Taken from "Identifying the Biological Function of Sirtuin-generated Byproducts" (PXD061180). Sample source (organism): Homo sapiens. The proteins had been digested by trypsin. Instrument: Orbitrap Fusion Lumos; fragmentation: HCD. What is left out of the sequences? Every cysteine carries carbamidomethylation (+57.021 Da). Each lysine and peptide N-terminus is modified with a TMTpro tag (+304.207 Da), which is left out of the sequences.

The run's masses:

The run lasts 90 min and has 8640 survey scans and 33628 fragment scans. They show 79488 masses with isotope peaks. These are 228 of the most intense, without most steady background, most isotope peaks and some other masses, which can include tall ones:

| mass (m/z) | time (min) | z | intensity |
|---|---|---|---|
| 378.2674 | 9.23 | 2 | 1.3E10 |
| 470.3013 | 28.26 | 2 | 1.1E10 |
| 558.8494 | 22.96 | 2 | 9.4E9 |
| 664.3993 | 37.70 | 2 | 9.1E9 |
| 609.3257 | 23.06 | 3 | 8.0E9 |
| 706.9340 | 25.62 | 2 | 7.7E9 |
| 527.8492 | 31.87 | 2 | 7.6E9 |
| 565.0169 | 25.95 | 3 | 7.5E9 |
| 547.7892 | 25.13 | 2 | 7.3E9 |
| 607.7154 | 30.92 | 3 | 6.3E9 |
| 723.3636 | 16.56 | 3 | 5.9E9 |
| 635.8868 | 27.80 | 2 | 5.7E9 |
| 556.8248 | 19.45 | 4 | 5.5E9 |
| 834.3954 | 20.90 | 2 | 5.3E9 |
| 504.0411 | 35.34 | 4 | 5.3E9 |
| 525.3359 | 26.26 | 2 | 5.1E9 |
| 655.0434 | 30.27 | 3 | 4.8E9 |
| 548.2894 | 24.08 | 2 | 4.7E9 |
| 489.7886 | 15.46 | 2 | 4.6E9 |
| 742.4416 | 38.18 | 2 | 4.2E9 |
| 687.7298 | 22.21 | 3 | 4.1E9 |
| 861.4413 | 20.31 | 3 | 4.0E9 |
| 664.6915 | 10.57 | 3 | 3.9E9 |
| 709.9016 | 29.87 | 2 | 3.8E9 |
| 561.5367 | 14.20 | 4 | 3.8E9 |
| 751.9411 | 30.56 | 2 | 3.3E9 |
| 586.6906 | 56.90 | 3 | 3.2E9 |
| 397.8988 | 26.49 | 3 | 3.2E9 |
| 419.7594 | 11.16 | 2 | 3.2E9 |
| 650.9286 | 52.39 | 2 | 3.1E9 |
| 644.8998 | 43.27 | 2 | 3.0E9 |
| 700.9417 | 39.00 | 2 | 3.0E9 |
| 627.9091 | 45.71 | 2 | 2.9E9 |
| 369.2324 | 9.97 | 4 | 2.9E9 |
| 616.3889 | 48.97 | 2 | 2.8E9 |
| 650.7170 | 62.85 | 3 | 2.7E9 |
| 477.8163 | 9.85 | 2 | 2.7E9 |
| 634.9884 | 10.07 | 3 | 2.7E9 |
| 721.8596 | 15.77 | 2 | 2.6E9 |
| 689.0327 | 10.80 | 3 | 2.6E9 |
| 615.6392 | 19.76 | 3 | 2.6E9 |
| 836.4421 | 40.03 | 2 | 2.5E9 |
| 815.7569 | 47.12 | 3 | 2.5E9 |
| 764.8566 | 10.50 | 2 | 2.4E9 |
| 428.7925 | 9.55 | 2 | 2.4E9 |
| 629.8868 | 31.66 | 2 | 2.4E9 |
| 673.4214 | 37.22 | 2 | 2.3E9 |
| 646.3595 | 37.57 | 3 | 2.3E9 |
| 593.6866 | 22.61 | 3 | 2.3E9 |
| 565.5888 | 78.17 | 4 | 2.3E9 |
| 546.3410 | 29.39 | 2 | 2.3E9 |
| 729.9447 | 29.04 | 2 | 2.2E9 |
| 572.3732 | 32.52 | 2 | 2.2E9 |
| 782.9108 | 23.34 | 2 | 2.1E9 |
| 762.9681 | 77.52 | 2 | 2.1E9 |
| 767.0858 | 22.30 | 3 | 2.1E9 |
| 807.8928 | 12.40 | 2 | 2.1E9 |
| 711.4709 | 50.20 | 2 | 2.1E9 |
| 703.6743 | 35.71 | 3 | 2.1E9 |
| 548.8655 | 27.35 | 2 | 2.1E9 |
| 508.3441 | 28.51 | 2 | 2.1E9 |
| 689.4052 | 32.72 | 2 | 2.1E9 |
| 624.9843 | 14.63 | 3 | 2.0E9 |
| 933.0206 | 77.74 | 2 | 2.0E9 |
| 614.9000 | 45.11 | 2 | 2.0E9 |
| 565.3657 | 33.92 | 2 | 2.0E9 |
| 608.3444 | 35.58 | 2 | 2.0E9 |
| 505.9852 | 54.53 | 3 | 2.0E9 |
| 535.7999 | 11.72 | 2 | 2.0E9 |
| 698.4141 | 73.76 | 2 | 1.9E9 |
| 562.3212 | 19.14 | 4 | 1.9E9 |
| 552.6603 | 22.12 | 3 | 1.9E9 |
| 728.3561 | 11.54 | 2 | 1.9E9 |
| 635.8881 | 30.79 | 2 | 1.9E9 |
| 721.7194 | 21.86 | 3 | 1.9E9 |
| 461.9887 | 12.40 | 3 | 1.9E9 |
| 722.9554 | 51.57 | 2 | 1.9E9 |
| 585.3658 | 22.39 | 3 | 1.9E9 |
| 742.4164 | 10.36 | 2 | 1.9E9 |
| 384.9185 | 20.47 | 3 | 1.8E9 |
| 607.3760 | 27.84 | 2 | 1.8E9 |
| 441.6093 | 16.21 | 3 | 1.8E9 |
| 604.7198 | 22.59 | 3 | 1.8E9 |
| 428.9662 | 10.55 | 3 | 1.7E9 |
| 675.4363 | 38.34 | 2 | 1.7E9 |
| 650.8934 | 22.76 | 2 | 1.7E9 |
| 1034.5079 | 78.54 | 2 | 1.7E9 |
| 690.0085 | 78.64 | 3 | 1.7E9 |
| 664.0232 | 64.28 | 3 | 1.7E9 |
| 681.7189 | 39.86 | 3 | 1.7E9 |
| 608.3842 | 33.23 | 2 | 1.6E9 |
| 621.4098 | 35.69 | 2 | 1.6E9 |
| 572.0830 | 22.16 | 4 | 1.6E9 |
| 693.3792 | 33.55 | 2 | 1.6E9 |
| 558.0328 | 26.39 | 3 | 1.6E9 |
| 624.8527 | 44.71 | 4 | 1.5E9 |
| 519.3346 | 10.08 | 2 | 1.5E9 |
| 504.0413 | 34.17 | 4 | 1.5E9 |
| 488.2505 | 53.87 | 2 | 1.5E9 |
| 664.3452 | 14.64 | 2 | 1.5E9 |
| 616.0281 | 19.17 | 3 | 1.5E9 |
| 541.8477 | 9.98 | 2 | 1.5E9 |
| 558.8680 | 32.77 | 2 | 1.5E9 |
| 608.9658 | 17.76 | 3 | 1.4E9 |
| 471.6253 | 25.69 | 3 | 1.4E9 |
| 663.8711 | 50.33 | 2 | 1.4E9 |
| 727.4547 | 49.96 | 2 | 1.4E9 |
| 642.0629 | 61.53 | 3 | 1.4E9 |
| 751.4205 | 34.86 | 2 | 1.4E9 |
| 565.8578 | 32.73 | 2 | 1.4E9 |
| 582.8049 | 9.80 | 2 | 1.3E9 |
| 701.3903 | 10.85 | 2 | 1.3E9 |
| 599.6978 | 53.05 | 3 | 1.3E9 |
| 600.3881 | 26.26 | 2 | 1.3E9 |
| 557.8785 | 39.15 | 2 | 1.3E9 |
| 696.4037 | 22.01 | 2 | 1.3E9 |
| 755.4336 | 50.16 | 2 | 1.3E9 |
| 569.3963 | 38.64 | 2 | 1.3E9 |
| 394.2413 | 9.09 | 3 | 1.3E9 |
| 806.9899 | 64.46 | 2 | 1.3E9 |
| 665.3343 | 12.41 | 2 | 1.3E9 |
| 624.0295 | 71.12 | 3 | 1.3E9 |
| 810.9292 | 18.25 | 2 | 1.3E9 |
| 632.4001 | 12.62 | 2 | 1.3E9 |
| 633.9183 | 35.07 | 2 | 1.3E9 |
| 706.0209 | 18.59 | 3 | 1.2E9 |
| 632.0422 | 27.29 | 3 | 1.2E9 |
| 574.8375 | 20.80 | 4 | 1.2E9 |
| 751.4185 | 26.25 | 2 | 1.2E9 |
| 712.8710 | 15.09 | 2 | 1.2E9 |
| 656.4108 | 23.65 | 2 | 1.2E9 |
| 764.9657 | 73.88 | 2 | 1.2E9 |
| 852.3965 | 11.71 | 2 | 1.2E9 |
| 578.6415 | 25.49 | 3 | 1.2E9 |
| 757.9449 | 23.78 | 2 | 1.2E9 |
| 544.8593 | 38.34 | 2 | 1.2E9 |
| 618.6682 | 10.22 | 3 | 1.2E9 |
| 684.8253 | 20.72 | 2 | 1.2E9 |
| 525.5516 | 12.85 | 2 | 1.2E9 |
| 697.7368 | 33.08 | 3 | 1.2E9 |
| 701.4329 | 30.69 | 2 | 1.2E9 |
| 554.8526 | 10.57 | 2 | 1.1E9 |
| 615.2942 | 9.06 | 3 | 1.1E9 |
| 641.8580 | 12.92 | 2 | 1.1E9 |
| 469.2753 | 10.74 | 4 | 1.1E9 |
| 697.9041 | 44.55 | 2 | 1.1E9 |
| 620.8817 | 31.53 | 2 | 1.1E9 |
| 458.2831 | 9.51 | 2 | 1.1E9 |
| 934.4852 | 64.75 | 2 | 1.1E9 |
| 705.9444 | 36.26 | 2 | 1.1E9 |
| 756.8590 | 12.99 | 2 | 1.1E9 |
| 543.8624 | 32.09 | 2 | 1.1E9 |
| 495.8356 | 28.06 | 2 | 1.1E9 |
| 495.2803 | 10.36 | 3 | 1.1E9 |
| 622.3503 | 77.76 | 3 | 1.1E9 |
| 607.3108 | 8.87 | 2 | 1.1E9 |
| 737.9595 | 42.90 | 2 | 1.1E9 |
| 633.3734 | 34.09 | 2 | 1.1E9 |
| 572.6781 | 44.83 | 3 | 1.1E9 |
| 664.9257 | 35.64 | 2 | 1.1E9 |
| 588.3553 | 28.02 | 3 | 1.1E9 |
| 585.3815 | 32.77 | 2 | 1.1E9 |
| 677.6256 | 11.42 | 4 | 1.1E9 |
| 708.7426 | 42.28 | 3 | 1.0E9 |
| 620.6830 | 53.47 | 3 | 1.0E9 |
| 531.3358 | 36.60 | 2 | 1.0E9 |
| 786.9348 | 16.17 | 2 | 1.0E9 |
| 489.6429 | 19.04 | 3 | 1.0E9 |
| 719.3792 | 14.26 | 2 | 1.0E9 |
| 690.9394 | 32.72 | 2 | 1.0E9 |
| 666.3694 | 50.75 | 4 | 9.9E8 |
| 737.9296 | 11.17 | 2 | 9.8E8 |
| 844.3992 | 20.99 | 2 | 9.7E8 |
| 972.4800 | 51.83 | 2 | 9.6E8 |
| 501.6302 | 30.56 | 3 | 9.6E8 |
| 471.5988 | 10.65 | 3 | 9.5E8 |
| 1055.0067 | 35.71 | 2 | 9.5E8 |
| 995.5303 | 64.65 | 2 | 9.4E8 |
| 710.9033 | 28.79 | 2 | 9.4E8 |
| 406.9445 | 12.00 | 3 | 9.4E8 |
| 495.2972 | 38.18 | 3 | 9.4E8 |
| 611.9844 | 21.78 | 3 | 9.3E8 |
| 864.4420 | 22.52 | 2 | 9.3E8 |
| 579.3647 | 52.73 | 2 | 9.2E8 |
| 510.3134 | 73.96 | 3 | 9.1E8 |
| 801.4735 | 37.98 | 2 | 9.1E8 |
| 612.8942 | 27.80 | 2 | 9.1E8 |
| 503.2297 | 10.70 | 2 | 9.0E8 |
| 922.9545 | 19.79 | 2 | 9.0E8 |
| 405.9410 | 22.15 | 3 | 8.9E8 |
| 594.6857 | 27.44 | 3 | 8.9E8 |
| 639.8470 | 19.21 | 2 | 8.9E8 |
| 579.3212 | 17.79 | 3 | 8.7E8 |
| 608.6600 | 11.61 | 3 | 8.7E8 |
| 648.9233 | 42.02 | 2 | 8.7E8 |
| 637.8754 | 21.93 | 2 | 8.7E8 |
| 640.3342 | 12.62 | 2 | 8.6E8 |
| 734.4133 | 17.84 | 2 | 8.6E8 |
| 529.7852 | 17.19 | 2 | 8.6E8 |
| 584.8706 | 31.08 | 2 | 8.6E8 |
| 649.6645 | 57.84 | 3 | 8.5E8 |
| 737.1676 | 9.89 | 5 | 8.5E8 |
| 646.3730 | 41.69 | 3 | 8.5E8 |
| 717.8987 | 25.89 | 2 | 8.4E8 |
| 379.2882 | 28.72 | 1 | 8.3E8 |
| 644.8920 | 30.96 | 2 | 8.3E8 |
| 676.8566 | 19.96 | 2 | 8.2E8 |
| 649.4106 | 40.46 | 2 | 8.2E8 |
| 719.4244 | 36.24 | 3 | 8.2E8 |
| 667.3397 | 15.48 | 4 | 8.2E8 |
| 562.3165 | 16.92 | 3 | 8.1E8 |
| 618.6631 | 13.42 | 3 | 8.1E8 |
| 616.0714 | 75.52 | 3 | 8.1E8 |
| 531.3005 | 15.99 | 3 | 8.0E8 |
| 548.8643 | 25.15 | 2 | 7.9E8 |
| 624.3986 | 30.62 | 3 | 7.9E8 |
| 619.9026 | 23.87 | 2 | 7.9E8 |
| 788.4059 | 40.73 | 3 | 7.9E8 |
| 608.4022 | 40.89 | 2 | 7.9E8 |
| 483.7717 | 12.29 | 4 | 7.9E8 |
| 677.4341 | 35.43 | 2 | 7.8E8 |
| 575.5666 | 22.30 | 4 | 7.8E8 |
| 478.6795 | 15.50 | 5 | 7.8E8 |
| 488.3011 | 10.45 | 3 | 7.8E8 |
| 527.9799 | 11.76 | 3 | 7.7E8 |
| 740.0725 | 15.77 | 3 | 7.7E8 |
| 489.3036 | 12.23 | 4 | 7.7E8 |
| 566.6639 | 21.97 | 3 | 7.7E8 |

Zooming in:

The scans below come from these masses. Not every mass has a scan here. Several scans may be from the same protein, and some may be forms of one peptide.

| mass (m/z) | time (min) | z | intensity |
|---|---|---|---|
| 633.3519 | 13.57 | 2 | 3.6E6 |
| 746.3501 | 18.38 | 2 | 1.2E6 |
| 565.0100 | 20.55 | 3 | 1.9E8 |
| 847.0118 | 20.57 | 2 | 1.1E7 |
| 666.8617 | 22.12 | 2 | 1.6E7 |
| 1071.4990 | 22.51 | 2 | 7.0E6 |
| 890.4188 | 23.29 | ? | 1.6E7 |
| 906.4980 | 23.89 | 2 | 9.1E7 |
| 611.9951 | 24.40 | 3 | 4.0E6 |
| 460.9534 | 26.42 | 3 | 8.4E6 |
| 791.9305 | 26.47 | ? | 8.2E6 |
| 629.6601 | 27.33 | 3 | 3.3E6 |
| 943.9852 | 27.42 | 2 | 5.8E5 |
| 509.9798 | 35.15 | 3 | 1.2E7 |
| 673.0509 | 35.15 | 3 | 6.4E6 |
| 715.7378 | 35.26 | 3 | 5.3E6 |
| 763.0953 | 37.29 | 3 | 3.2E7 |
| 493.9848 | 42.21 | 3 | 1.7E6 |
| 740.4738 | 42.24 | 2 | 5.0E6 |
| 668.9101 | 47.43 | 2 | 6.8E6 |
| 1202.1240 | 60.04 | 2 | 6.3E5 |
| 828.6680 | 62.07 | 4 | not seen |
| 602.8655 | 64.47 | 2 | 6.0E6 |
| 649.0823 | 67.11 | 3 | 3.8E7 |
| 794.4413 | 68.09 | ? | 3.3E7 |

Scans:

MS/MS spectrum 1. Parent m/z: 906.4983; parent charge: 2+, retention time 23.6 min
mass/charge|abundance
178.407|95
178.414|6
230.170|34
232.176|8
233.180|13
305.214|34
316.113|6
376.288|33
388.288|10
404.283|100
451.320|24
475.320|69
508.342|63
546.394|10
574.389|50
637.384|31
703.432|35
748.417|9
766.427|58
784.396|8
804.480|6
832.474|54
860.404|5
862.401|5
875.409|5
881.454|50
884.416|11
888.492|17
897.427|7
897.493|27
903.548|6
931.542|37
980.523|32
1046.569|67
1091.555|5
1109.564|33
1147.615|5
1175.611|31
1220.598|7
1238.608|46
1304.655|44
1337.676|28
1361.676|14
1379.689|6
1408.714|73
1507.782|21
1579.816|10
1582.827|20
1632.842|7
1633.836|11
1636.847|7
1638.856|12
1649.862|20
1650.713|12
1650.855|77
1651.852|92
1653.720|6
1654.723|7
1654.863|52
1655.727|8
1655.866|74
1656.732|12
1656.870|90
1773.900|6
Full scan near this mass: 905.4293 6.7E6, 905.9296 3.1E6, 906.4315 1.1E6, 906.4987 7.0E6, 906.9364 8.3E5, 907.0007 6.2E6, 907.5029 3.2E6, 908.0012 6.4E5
Top hit: VAVEEVDEEGK (confidence 99%)
Identified fragments: 305.214 (tag ion), 316.113 (internal EEG), 376.288 (a1), 404.283 (b1), 451.320 (y1), 475.320 (b2), 508.342 (y2), 546.394 (a3), 574.389 (b3), 637.384 (y3), 703.432 (b4), 748.417 (y4-H2O), 766.427 (y4), 804.480 (a5), 832.474 (b5), 881.454 (y5), 897.493 (p-H2O 2+), 903.548 (a6), 931.542 (b6), 980.523 (y6), 1046.569 (b7), 1091.555 (y7-H2O), 1109.564 (y7), 1147.615 (a8), 1175.611 (b8), 1220.598 (y8-H2O), 1238.608 (y8), 1304.655 (b9), 1337.676 (y9), 1361.676 (b10), 1408.714 (y10)

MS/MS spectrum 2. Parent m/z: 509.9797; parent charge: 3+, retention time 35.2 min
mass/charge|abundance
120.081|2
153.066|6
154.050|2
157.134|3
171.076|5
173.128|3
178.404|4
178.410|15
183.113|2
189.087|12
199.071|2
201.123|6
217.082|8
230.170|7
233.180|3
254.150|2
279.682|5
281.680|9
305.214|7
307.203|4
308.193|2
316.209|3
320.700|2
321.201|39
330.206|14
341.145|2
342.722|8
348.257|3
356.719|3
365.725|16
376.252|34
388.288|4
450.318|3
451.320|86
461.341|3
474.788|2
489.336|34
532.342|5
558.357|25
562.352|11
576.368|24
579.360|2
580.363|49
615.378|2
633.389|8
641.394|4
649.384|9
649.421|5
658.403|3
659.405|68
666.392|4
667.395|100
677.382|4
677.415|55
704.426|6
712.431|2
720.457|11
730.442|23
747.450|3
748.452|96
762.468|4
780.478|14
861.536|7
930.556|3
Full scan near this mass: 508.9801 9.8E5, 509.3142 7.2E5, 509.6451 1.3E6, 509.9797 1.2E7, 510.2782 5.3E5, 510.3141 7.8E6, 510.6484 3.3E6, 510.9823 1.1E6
Top hit: ALSTALSEK (confidence 99%)
Identified fragments: 171.076 (internal ST-H2O), 173.128 (internal LS-CO), 183.113 (internal LS-H2O), 189.087 (internal ST), 199.071 (internal SE-H2O), 201.123 (internal LS), 217.082 (internal SE), 281.680 (y2-H2O 2+), 305.214 (tag ion), 348.257 (a1), 376.252 (b1), 451.320 (y1), 461.341 (a2), 489.336 (b2), 558.357 (b3-H2O), 562.352 (y2-H2O), 576.368 (b3), 580.363 (y2), 649.384 (y3-H2O), 649.421 (a4), 659.405 (b4-H2O), 667.395 (y3), 677.415 (b4), 720.457 (a5), 730.442 (b5-H2O), 748.452 (b5), 762.468 (y4-H2O), 780.478 (y4), 861.536 (b6), 930.556 (b7-H2O)

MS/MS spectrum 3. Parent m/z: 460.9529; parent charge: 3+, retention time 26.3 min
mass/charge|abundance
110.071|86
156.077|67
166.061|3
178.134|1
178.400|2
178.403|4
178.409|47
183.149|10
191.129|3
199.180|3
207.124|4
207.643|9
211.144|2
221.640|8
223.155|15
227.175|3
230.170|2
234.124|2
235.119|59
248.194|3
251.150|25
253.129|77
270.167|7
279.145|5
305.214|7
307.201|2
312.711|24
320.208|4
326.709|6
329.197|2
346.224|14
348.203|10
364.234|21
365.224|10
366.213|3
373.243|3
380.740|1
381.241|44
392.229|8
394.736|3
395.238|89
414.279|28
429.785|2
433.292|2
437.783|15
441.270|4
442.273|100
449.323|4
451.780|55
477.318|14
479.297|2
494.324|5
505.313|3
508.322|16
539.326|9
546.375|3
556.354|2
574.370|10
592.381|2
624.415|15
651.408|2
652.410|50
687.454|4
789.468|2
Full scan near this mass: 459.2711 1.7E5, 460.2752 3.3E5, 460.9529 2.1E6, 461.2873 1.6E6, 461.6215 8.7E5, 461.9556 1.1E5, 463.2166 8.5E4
Top hit: HPLHLLIPH (confidence 99%)
Identified fragments: 110.071 (imm(H)), 156.077 (y1), 183.149 (internal PL-CO), 199.180 (internal LL-CO), 211.144 (internal PL), 221.640 (b1 2+), 223.155 (internal LH-CO), 227.175 (internal LL), 235.119 (y2-H2O), 251.150 (internal LH), 253.129 (y2), 270.167 (b2 2+), 305.214 (tag ion), 326.709 (b3 2+), 348.203 (y3-H2O), 364.234 (internal LHL), 365.224 (y6 2+), 366.213 (y3), 395.238 (b4 2+), 414.279 (a1), 442.273 (b1), 451.780 (b5 2+), 477.318 (internal LHLL), 479.297 (y4), 508.322 (b6 2+), 539.326 (b2), 574.370 (internal PLHLL), 592.381 (y5), 624.415 (a3), 652.410 (b3), 687.454 (internal PLHLLI), 789.468 (b4)

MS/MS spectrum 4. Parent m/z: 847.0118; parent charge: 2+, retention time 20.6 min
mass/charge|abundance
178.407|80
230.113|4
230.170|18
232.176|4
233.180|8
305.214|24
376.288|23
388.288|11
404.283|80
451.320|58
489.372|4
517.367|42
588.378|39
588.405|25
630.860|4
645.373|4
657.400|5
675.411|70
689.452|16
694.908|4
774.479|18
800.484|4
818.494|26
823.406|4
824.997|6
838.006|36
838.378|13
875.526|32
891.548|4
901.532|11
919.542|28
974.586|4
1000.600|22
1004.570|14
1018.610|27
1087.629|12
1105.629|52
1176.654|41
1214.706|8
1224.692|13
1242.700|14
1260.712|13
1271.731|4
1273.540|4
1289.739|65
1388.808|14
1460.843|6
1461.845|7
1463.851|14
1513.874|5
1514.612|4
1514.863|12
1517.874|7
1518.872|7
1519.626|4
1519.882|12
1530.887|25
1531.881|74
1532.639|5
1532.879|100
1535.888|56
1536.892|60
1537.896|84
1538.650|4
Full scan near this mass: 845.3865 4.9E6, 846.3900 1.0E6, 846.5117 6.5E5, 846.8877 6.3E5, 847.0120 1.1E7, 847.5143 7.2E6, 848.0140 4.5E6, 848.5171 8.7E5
Top hit: VLATETVSHK (confidence 99%)
Identified fragments: 305.214 (tag ion), 376.288 (a1), 404.283 (b1), 451.320 (y1), 489.372 (a2), 517.367 (b2), 588.378 (y2), 588.405 (b3), 645.373 (y9 2+), 657.400 (y3-H2O), 675.411 (y3), 689.452 (b4), 774.479 (y4), 800.484 (b5-H2O), 818.494 (b5), 838.006 (p-H2O 2+), 875.526 (y5), 891.548 (a6), 901.532 (b6-H2O), 919.542 (b6), 1000.600 (b7-H2O), 1004.570 (y6), 1018.610 (b7), 1087.629 (b8-H2O), 1176.654 (y8), 1214.706 (a9), 1224.692 (b9-H2O), 1242.700 (b9), 1271.731 (y9-H2O), 1289.739 (y9)

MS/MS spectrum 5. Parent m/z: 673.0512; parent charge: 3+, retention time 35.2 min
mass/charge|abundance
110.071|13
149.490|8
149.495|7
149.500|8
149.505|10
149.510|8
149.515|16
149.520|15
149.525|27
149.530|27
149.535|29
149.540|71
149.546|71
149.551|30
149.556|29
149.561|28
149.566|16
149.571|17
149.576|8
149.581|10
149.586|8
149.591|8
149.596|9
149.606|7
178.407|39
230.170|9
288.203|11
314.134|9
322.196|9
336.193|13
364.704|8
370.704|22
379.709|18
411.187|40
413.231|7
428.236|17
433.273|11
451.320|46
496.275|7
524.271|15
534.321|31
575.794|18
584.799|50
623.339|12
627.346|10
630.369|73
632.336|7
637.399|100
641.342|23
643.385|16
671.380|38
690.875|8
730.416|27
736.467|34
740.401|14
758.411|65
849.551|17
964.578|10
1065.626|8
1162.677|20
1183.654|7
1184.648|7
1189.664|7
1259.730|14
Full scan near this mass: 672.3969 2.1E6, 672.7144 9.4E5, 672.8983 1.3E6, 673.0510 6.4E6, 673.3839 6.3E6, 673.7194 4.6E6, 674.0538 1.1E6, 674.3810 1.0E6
Top hit: GATHSPPTDLVWK (confidence 99%)
Identified fragments: 110.071 (imm(H)), 314.134 (internal PTD), 336.193 (b4 2+), 370.704 (b5-H2O 2+), 379.709 (b5 2+), 411.187 (internal PPTD), 428.236 (b6 2+), 433.273 (b2), 451.320 (y1), 524.271 (internal PPTDL), 534.321 (b3), 575.794 (b9-H2O 2+), 584.799 (b9 2+), 623.339 (internal PPTDLV), 630.369 (y8 2+), 632.336 (b10-H2O 2+), 637.399 (y2), 641.342 (b10 2+), 643.385 (a4), 671.380 (b4), 690.875 (b11 2+), 730.416 (a5), 736.467 (y3), 740.401 (b5-H2O), 758.411 (b5), 849.551 (y4), 964.578 (y5), 1065.626 (y6), 1162.677 (y7), 1259.730 (y8)

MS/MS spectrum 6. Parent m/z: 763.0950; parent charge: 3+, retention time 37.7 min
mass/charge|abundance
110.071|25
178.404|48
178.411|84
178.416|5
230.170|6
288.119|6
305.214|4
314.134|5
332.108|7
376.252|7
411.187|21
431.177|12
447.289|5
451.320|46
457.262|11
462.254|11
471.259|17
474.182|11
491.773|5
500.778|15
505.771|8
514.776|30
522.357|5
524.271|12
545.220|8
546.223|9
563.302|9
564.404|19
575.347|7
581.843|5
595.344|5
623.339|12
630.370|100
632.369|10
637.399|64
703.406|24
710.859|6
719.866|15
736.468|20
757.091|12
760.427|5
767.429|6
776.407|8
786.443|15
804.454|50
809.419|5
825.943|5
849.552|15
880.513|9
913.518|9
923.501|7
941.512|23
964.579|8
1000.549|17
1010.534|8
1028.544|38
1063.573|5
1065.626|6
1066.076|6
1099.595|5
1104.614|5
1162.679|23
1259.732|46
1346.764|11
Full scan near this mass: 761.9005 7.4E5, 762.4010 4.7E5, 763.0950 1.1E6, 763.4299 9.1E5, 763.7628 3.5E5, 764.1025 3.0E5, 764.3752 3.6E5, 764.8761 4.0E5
Against scan 5, the neutral mass is about 270.13 Da heavier. The peaks in common include scan 5's y2, y3, y4, y5, y6, y7, y8 and y8 2+. Shifted by that mass, divided by the ion's charge: scan 5's b2 to 703.406 (b6 here), b3 to 804.454 (b7 here), b4 to 941.512 (b8 here), b4 2+ to 471.259 (b8 2+ here), b5 to 1028.544 (b9 here).
Top hit: AAGAGATHSPPTDLVWK (confidence 99%)
Identified fragments: 110.071 (imm(H)), 305.214 (tag ion), 314.134 (internal PTD), 376.252 (b1), 411.187 (internal PPTD), 447.289 (b2), 451.320 (y1), 462.254 (b8-H2O 2+), 471.259 (b8 2+), 505.771 (b9-H2O 2+), 514.776 (b9 2+), 524.271 (internal PPTDL), 563.302 (b10 2+), 575.347 (b4), 581.843 (y7 2+), 623.339 (internal PPTDLV), 630.370 (y8 2+), 632.369 (b5), 637.399 (y2), 703.406 (b6), 710.859 (b13-H2O 2+), 719.866 (b13 2+), 736.468 (y3), 757.091 (p-H2O 3+), 776.407 (b14 2+), 786.443 (b7-H2O), 804.454 (b7), 825.943 (b15 2+), 849.552 (y4), 913.518 (a8), 923.501 (b8-H2O), 941.512 (b8), 964.579 (y5), 1000.549 (a9), 1010.534 (b9-H2O), 1028.544 (b9), 1065.626 (y6), 1162.679 (y7), 1259.732 (y8), 1346.764 (y9)

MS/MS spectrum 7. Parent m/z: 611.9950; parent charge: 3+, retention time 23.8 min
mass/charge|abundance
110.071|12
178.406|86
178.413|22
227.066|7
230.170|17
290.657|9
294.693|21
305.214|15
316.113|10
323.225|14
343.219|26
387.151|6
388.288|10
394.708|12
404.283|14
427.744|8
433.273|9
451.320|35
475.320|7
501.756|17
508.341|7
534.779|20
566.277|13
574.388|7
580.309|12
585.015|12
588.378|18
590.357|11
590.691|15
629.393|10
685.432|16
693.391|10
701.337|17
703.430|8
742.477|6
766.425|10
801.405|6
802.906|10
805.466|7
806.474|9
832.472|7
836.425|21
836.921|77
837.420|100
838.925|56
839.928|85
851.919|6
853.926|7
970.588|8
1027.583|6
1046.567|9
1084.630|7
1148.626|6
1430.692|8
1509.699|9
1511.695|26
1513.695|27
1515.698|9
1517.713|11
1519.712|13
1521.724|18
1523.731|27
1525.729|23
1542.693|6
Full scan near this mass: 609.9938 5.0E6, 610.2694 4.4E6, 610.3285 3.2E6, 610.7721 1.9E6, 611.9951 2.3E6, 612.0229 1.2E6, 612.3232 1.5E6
Top hit: VAVEEVDEEGK plus a sodium ion in place of a proton (+21.982 Da), site not determined (confidence 40%)
Identified fragments: 305.214 (tag ion), 404.283 (b1), 451.320 (y1), 475.320 (b2), 501.756 (y6 2+), 508.341 (y2), 566.277 (y7 2+), 574.388 (b3), 703.430 (b4), 766.425 (y4), 832.472 (b5), 1430.692 (y10)

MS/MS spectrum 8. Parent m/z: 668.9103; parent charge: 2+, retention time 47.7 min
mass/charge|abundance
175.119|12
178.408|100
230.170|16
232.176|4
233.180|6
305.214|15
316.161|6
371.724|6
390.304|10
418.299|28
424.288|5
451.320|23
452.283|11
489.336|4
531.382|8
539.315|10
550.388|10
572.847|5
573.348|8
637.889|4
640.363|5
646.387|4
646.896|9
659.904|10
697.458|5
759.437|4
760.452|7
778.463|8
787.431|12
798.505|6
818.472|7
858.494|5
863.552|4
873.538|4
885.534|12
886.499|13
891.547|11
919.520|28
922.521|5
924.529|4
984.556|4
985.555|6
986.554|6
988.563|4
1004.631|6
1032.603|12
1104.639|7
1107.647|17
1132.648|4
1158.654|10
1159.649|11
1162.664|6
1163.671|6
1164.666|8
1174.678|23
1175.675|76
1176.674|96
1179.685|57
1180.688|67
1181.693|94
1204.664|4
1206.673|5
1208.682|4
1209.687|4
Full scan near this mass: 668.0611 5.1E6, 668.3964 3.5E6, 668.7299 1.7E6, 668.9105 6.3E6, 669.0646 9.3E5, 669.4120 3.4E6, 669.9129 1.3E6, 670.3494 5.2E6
Top hit: ITATSLLGTR (confidence 90%)
Identified fragments: 175.119 (y1), 305.214 (tag ion), 316.161 (y3-NH3), 390.304 (a1), 418.299 (b1), 646.387 (y6), 659.904 (p-H2O 2+), 760.452 (b5-H2O), 778.463 (b5), 818.472 (y8), 863.552 (a6), 873.538 (b6-H2O), 891.547 (b6), 919.520 (y9), 1004.631 (b7)

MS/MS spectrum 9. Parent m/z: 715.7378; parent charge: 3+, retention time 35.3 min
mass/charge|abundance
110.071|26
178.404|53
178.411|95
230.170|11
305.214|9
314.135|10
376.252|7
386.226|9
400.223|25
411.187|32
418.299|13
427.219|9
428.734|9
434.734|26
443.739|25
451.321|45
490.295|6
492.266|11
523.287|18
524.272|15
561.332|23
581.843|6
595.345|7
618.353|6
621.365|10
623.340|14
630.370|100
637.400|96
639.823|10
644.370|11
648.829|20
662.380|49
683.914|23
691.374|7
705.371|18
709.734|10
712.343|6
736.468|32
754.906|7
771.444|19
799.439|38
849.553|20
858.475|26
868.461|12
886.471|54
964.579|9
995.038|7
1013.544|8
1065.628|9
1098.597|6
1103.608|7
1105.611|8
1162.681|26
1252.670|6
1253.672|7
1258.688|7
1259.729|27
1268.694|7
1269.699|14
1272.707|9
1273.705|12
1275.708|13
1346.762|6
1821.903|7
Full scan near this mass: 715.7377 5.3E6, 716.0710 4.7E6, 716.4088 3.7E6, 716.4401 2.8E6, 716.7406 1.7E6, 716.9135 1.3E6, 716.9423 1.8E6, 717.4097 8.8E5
Against scan 5, the neutral mass is about 128.06 Da heavier. Recurring here: scan 5's y2, y3, y4, y5, y6, y7, y8 and y8 2+. Shifted by that mass, divided by the ion's charge: that scan's b2 to 561.332 (b4 here), b3 to 662.380 (b5 here), b4 to 799.439 (b6 here), b4 2+ to 400.223 (b6 2+ here), b5 to 886.471 (b7 here).
Top hit: GAGATHSPPTDLVWK (confidence 98%)
Identified fragments: 110.071 (imm(H)), 305.214 (tag ion), 314.135 (internal PTD), 400.223 (b6 2+), 411.187 (internal PPTD), 427.219 (internal PTDL), 434.734 (b7-H2O 2+), 443.739 (b7 2+), 451.321 (y1), 490.295 (b3), 492.266 (b8 2+), 524.272 (internal PPTDL), 561.332 (b4), 581.843 (y7 2+), 621.365 (y8-H2O 2+), 623.340 (internal PPTDLV), 630.370 (y8 2+), 637.400 (y2), 639.823 (b11-H2O 2+), 644.370 (b5-H2O), 648.829 (b11 2+), 662.380 (b5), 705.371 (b12 2+), 709.734 (p-H2O 3+), 736.468 (y3), 754.906 (b13 2+), 771.444 (a6), 799.439 (b6), 849.553 (y4), 858.475 (a7), 868.461 (b7-H2O), 886.471 (b7), 964.579 (y5), 1065.628 (y6), 1162.681 (y7), 1259.729 (y8), 1346.762 (y9)

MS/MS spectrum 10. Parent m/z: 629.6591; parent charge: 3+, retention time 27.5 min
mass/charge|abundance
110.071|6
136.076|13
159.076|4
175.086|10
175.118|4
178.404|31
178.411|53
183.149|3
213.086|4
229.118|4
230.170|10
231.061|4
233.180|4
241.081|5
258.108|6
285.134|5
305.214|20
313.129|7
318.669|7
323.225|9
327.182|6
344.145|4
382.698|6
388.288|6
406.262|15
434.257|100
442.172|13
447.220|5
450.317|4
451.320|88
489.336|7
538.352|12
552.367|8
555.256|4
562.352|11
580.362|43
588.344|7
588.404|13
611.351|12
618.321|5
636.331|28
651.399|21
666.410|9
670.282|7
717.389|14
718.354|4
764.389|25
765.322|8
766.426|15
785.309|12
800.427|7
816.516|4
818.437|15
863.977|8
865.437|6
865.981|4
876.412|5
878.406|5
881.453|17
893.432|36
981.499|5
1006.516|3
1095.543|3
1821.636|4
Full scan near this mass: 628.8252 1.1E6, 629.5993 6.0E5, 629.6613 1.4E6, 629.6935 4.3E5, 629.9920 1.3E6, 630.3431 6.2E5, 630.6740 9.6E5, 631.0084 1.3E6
Top hit: EW[Oxidation]QELDDAEK (confidence 90%)
Identified fragments: 229.118 (internal LD), 231.061 (internal DD), 258.108 (internal QE), 305.214 (tag ion), 344.145 (internal LDD), 406.262 (a1), 434.257 (b1), 451.320 (y1), 562.352 (y2-H2O), 580.362 (y2), 618.321 (b2-H2O), 636.331 (b2), 651.399 (y3), 718.354 (y9-H2O 2+), 764.389 (b3), 766.426 (y4), 865.437 (a4), 876.412 (b4-NH3), 881.453 (y5), 893.432 (b4), 1006.516 (b5)

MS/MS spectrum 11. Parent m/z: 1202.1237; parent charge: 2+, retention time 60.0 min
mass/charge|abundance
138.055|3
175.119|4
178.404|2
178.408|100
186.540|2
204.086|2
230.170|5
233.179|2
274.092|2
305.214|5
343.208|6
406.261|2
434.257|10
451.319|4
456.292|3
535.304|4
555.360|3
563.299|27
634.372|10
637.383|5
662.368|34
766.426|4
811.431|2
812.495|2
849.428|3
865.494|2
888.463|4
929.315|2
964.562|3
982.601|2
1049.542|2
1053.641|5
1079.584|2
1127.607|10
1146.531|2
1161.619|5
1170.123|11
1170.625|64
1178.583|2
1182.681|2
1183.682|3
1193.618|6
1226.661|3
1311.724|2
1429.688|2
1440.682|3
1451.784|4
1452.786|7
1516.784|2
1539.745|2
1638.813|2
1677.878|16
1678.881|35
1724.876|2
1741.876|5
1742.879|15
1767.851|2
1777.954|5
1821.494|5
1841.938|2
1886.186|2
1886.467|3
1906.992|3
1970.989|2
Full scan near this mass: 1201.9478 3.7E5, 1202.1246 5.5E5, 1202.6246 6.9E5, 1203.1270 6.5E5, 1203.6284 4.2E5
Top hit: EEVPEGM[Oxidation]EEAAVASVVLPAR (confidence 99%)
Identified fragments: 175.119 (y1), 305.214 (tag ion), 343.208 (y3), 406.261 (a1), 434.257 (b1), 456.292 (y4), 535.304 (a2), 555.360 (y5), 563.299 (b2), 634.372 (a3), 662.368 (b3), 812.495 (y8), 888.463 (b5), 982.601 (y10), 1053.641 (y11), 1170.123 (p-CH4SO 2+), 1182.681 (y12), 1183.682 (y12 M+1), 1193.618 (p-NH3 2+), 1311.724 (y13), 1451.784 (y15-CH4SO), 1452.786 (y15-CH4SO M+1), 1677.878 (y17-CH4SO), 1741.876 (y17)

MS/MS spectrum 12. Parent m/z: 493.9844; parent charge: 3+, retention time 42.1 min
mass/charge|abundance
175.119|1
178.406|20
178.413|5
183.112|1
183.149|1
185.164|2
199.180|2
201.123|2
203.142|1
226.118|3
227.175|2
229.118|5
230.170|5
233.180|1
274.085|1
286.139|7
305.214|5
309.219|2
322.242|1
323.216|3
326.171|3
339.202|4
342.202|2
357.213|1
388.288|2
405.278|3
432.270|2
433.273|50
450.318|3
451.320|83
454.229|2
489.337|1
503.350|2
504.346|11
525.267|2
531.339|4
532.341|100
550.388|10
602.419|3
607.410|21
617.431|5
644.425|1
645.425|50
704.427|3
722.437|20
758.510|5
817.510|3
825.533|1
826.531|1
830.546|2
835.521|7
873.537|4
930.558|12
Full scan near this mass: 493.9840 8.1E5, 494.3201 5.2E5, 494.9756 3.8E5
Top hit: QVILDGVK (confidence 99%)
Identified fragments: 199.180 (internal IL-CO), 201.123 (internal LD-CO), 227.175 (internal IL), 229.118 (internal LD), 286.139 (internal LDG), 305.214 (tag ion), 342.202 (internal ILD), 405.278 (a1), 433.273 (b1), 451.320 (y1), 504.346 (a2), 532.341 (b2), 550.388 (y2), 607.410 (y3), 617.431 (a3), 645.425 (b3), 704.427 (y4-H2O), 722.437 (y4), 758.510 (b4), 817.510 (y5-H2O), 835.521 (y5), 873.537 (b5), 930.558 (b6)

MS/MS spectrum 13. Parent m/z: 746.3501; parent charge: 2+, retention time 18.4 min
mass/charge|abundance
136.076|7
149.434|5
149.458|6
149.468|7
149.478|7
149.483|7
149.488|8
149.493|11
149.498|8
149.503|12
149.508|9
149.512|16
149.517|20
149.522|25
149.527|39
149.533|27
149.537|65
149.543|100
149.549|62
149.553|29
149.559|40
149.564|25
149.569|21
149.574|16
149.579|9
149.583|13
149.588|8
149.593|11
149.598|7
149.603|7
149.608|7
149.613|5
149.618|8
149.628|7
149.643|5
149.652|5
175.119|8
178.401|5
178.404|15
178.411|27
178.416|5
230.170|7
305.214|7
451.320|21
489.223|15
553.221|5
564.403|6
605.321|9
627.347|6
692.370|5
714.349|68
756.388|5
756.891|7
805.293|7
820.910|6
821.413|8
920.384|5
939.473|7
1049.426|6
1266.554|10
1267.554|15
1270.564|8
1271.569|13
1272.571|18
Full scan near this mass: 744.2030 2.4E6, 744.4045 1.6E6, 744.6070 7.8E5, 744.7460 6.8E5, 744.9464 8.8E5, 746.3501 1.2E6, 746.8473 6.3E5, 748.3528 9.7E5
Top hit: no peptide assigned

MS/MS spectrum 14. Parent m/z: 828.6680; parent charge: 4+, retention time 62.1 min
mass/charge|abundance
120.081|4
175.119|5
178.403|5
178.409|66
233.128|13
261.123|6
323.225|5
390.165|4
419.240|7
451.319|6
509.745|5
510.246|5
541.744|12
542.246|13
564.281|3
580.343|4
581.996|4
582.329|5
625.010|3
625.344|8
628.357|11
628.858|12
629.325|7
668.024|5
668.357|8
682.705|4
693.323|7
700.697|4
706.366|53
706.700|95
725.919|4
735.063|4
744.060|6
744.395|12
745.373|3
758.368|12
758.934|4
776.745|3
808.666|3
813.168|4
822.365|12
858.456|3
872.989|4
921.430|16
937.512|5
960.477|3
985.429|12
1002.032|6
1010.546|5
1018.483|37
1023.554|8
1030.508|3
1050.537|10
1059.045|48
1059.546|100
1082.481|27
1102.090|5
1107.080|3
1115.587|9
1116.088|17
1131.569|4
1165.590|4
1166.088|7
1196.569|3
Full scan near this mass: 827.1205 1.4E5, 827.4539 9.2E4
Top hit: LSRPERPDLVFEEEDLPYEEEIM[Oxidation]R (confidence 90%)
Identified fragments: 120.081 (imm(F)), 175.119 (y1), 390.165 (internal PYE), 419.240 (b8 3+), 509.745 (y8-CH4SO 2+), 510.246 (y8-CH4SO 2+ M+1), 541.744 (y8 2+), 542.246 (y8 2+ M+1), 564.281 (y4), 581.996 (b12 3+), 582.329 (b12 3+ M+1), 625.010 (b13 3+), 628.357 (b8 2+), 628.858 (b8 2+ M+1), 629.325 (y5-CH4SO), 668.024 (b14 3+), 668.357 (b14 3+ M+1), 693.323 (y5), 706.366 (b15 3+), 706.700 (b15 3+ M+1), 725.919 (b10-NH3 2+), 744.060 (b16 3+), 744.395 (b16 3+ M+1), 758.368 (y6-CH4SO), 822.365 (y6), 921.430 (y7-CH4SO), 985.429 (y7), 1018.483 (y8-CH4SO), 1050.537 (b15-NH3 2+), 1059.045 (b15 2+), 1059.546 (b15 2+ M+1), 1082.481 (y8), 1107.080 (b16-NH3 2+), 1115.587 (b16 2+), 1116.088 (b16 2+ M+1), 1131.569 (y9-CH4SO)

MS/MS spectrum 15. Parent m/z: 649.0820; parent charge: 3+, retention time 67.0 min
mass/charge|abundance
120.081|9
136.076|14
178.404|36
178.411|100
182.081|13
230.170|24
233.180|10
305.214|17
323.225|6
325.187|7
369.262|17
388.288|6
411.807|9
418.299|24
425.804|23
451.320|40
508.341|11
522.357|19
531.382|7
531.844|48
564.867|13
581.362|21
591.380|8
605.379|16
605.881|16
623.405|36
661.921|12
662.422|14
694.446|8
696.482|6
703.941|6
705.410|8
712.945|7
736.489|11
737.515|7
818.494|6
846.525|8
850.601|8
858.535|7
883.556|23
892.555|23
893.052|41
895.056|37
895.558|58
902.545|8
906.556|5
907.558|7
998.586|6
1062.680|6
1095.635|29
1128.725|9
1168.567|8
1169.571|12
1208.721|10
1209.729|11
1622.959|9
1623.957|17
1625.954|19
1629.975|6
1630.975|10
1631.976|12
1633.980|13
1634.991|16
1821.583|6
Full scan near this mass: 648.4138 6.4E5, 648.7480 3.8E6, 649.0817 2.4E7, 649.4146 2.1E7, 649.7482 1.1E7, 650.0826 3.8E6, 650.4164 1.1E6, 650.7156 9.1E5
Top hit: KLPDFLTAK (confidence 99%)
Identified fragments: 120.081 (imm(F)), 305.214 (tag ion), 369.262 (b1 2+), 425.804 (b2 2+), 451.320 (y1), 522.357 (y2), 531.844 (b4 2+), 605.379 (b5 2+), 605.881 (b5 2+ M+1), 623.405 (y3), 661.921 (b6 2+), 662.422 (b6 2+ M+1), 736.489 (y4), 737.515 (b1), 850.601 (b2), 883.556 (y5), 998.586 (y6), 1062.680 (b4), 1095.635 (y7), 1208.721 (y8), 1209.729 (y8 M+1)

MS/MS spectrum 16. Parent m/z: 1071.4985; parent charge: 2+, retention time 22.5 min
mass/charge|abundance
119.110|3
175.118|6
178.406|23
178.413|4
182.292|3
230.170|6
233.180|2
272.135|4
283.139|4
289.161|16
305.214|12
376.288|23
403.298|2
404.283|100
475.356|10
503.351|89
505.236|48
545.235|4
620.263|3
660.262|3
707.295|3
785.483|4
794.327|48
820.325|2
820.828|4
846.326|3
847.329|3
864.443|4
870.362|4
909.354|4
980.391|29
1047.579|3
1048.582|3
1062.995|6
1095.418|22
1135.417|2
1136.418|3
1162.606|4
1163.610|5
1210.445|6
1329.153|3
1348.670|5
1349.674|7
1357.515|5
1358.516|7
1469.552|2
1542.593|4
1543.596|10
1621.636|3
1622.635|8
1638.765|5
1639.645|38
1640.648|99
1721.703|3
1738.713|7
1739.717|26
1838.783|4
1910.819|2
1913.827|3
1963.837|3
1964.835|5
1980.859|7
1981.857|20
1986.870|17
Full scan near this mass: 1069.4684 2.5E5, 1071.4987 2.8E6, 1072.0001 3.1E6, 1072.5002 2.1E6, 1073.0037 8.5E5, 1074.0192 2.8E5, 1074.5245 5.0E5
Top hit: VVPGQFDDADSSDSENR (confidence 99%)
Identified fragments: 175.118 (y1), 272.135 (y2-NH3), 283.139 (internal PGQ), 289.161 (y2), 305.214 (tag ion), 376.288 (a1), 404.283 (b1), 475.356 (a2), 503.351 (b2), 505.236 (y4), 545.235 (internal PGQFD), 620.263 (y5), 660.262 (internal PGQFDD), 707.295 (y6), 785.483 (b5), 794.327 (y7), 820.325 (y15 2+), 820.828 (y15 2+ M+1), 909.354 (y8), 980.391 (y9), 1047.579 (b7), 1048.582 (b7 M+1), 1062.995 (p-NH3 2+), 1095.418 (y10), 1162.606 (b8), 1163.610 (b8 M+1), 1210.445 (y11), 1348.670 (b10), 1349.674 (b10 M+1), 1357.515 (y12), 1358.516 (y12 M+1), 1542.593 (y14), 1621.636 (y15-H2O), 1639.645 (y15), 1738.713 (y16)

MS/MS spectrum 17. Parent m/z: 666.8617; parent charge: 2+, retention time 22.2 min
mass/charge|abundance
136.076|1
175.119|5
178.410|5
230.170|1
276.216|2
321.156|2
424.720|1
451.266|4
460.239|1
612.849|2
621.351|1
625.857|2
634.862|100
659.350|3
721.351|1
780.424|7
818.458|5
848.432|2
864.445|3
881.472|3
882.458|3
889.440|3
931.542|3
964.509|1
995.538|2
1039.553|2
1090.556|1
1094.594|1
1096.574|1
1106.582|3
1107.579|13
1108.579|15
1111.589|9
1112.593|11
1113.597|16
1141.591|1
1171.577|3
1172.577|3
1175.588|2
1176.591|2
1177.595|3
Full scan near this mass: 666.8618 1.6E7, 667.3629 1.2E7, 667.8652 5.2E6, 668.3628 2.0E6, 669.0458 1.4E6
Top hit: M[Oxidation]TLSEIYR (confidence 90%)
Identified fragments: 136.076 (imm(Y)), 175.119 (y1), 321.156 (y2-NH3), 451.266 (y3), 634.862 (p-CH4SO 2+), 780.424 (y6), 818.458 (b5-CH4SO), 864.445 (b5-H2O), 881.472 (y7), 882.458 (b5), 931.542 (b6-CH4SO), 995.538 (b6)

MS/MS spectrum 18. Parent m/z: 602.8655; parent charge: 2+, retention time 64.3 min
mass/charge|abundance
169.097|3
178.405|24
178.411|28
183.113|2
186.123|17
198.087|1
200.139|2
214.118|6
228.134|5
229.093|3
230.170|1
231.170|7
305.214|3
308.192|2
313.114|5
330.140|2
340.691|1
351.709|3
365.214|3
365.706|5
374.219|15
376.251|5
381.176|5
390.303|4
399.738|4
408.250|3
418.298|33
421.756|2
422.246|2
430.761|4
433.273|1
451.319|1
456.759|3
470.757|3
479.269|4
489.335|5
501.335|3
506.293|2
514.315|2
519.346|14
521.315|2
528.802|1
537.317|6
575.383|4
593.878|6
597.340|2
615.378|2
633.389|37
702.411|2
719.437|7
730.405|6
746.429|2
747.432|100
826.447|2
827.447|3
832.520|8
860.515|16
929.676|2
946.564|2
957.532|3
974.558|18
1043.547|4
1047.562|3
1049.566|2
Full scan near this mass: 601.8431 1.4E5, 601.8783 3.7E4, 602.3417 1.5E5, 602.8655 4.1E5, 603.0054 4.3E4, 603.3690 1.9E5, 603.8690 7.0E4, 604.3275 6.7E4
Top hit: ITNNINVL (confidence 99%)
Identified fragments: 186.123 (internal NV-CO), 200.139 (internal NI-CO), 214.118 (internal NV), 228.134 (internal NI), 229.093 (internal NN), 231.170 (y2), 305.214 (tag ion), 330.140 (internal TNN), 390.303 (a1), 418.298 (b1), 501.335 (b2-H2O), 519.346 (b2), 615.378 (b3-H2O), 633.389 (b3), 719.437 (a4), 730.405 (b4-NH3), 747.432 (b4), 832.520 (a5), 860.515 (b5), 946.564 (a6), 957.532 (b6-NH3), 974.558 (b6)

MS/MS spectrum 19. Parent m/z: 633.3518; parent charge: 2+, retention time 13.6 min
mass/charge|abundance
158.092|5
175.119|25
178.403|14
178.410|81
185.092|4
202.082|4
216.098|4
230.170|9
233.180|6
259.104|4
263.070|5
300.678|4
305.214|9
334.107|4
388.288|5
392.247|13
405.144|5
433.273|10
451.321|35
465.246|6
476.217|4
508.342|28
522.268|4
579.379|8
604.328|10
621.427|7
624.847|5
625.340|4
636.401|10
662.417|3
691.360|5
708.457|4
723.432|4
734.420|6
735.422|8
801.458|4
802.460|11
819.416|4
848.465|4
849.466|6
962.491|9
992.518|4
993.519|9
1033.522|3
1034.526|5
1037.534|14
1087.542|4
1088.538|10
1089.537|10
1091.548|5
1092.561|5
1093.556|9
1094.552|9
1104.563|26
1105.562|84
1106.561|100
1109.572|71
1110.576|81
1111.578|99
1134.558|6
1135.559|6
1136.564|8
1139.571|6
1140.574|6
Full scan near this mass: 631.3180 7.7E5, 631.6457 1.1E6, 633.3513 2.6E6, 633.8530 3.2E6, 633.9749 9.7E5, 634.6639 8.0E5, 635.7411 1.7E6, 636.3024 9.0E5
Top hit: CGIVNSGVR (confidence 75%)
Identified fragments: 158.092 (y1-NH3), 175.119 (y1), 305.214 (tag ion), 465.246 (b1), 522.268 (b2), 734.420 (b4), 801.458 (y8), 848.465 (b5), 992.518 (b7)

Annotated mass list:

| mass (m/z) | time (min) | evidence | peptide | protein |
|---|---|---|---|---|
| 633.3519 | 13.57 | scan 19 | CGIVNSGVR (uncertain) | PSMD2, if the peptide is right |
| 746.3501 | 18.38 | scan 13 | unlabelled | - |
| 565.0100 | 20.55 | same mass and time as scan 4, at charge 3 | VLATETVSHK | RLIG1 |
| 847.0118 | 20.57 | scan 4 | VLATETVSHK | RLIG1 |
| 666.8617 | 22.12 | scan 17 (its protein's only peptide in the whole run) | M[Oxidation]TLSEIYR | FOXJ2 (rests on one peptide) |
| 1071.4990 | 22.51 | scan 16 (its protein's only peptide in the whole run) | VVPGQFDDADSSDSENR | RIOK1 (rests on one peptide) |
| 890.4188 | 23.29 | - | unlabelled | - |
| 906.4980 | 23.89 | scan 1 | VAVEEVDEEGK | LMNA |
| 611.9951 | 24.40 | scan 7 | VAVEEVDEEGK plus a sodium ion in place of a proton (+21.982 Da), site not determined (only a guess) | LMNA, if the peptide is right |
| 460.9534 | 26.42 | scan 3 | HPLHLLIPH | RLIG1 |
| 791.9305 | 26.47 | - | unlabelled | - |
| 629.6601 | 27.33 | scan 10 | EW[Oxidation]QELDDAEK | PSMD2 |
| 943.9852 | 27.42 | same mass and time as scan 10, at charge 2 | EW[Oxidation]QELDDAEK | PSMD2 |
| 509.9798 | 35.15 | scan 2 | ALSTALSEK | LMNA |
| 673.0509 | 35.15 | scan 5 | GATHSPPTDLVWK | LMNA |
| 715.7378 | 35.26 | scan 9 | GAGATHSPPTDLVWK | LMNA |
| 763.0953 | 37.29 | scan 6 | AAGAGATHSPPTDLVWK | LMNA |
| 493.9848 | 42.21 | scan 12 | QVILDGVK | API5 |
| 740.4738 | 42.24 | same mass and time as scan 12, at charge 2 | QVILDGVK | API5 |
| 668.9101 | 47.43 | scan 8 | ITATSLLGTR | BCL2L13 |
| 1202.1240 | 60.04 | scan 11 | EEVPEGM[Oxidation]EEAAVASVVLPAR | BCL2L13 |
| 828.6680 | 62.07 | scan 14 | LSRPERPDLVFEEEDLPYEEEIM[Oxidation]R | XAB2 |
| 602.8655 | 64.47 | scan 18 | ITNNINVL | API5 |
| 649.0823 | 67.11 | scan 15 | KLPDFLTAK | API5 |
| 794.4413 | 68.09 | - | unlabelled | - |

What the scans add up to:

- Scans 1, 2, 5, 6 and 9: 5 peptides of Prelamin-A/C (LMNA, P02545). These scans cover residues 147-155, 440-450 and 499-515 of its 664 residues. Scan 7 may belong here too.
- Scans 3 and 4: 2 peptides of RNA ligase 1 (RLIG1, Q8N999). These scans cover residues 34-43 and 213-221 of its 325 residues.
- Scans 8 and 11: 2 peptides of Bcl-2-like protein 13 (BCL2L13, Q9BXK5). These scans cover residues 313-332 and 349-358 of its 485 residues.
- Scans 12, 15 and 18: 3 peptides of Apoptosis inhibitor 5 (API5, Q9BZZ5). These scans cover residues 29-36, 356-364 and 417-424 of its 524 residues.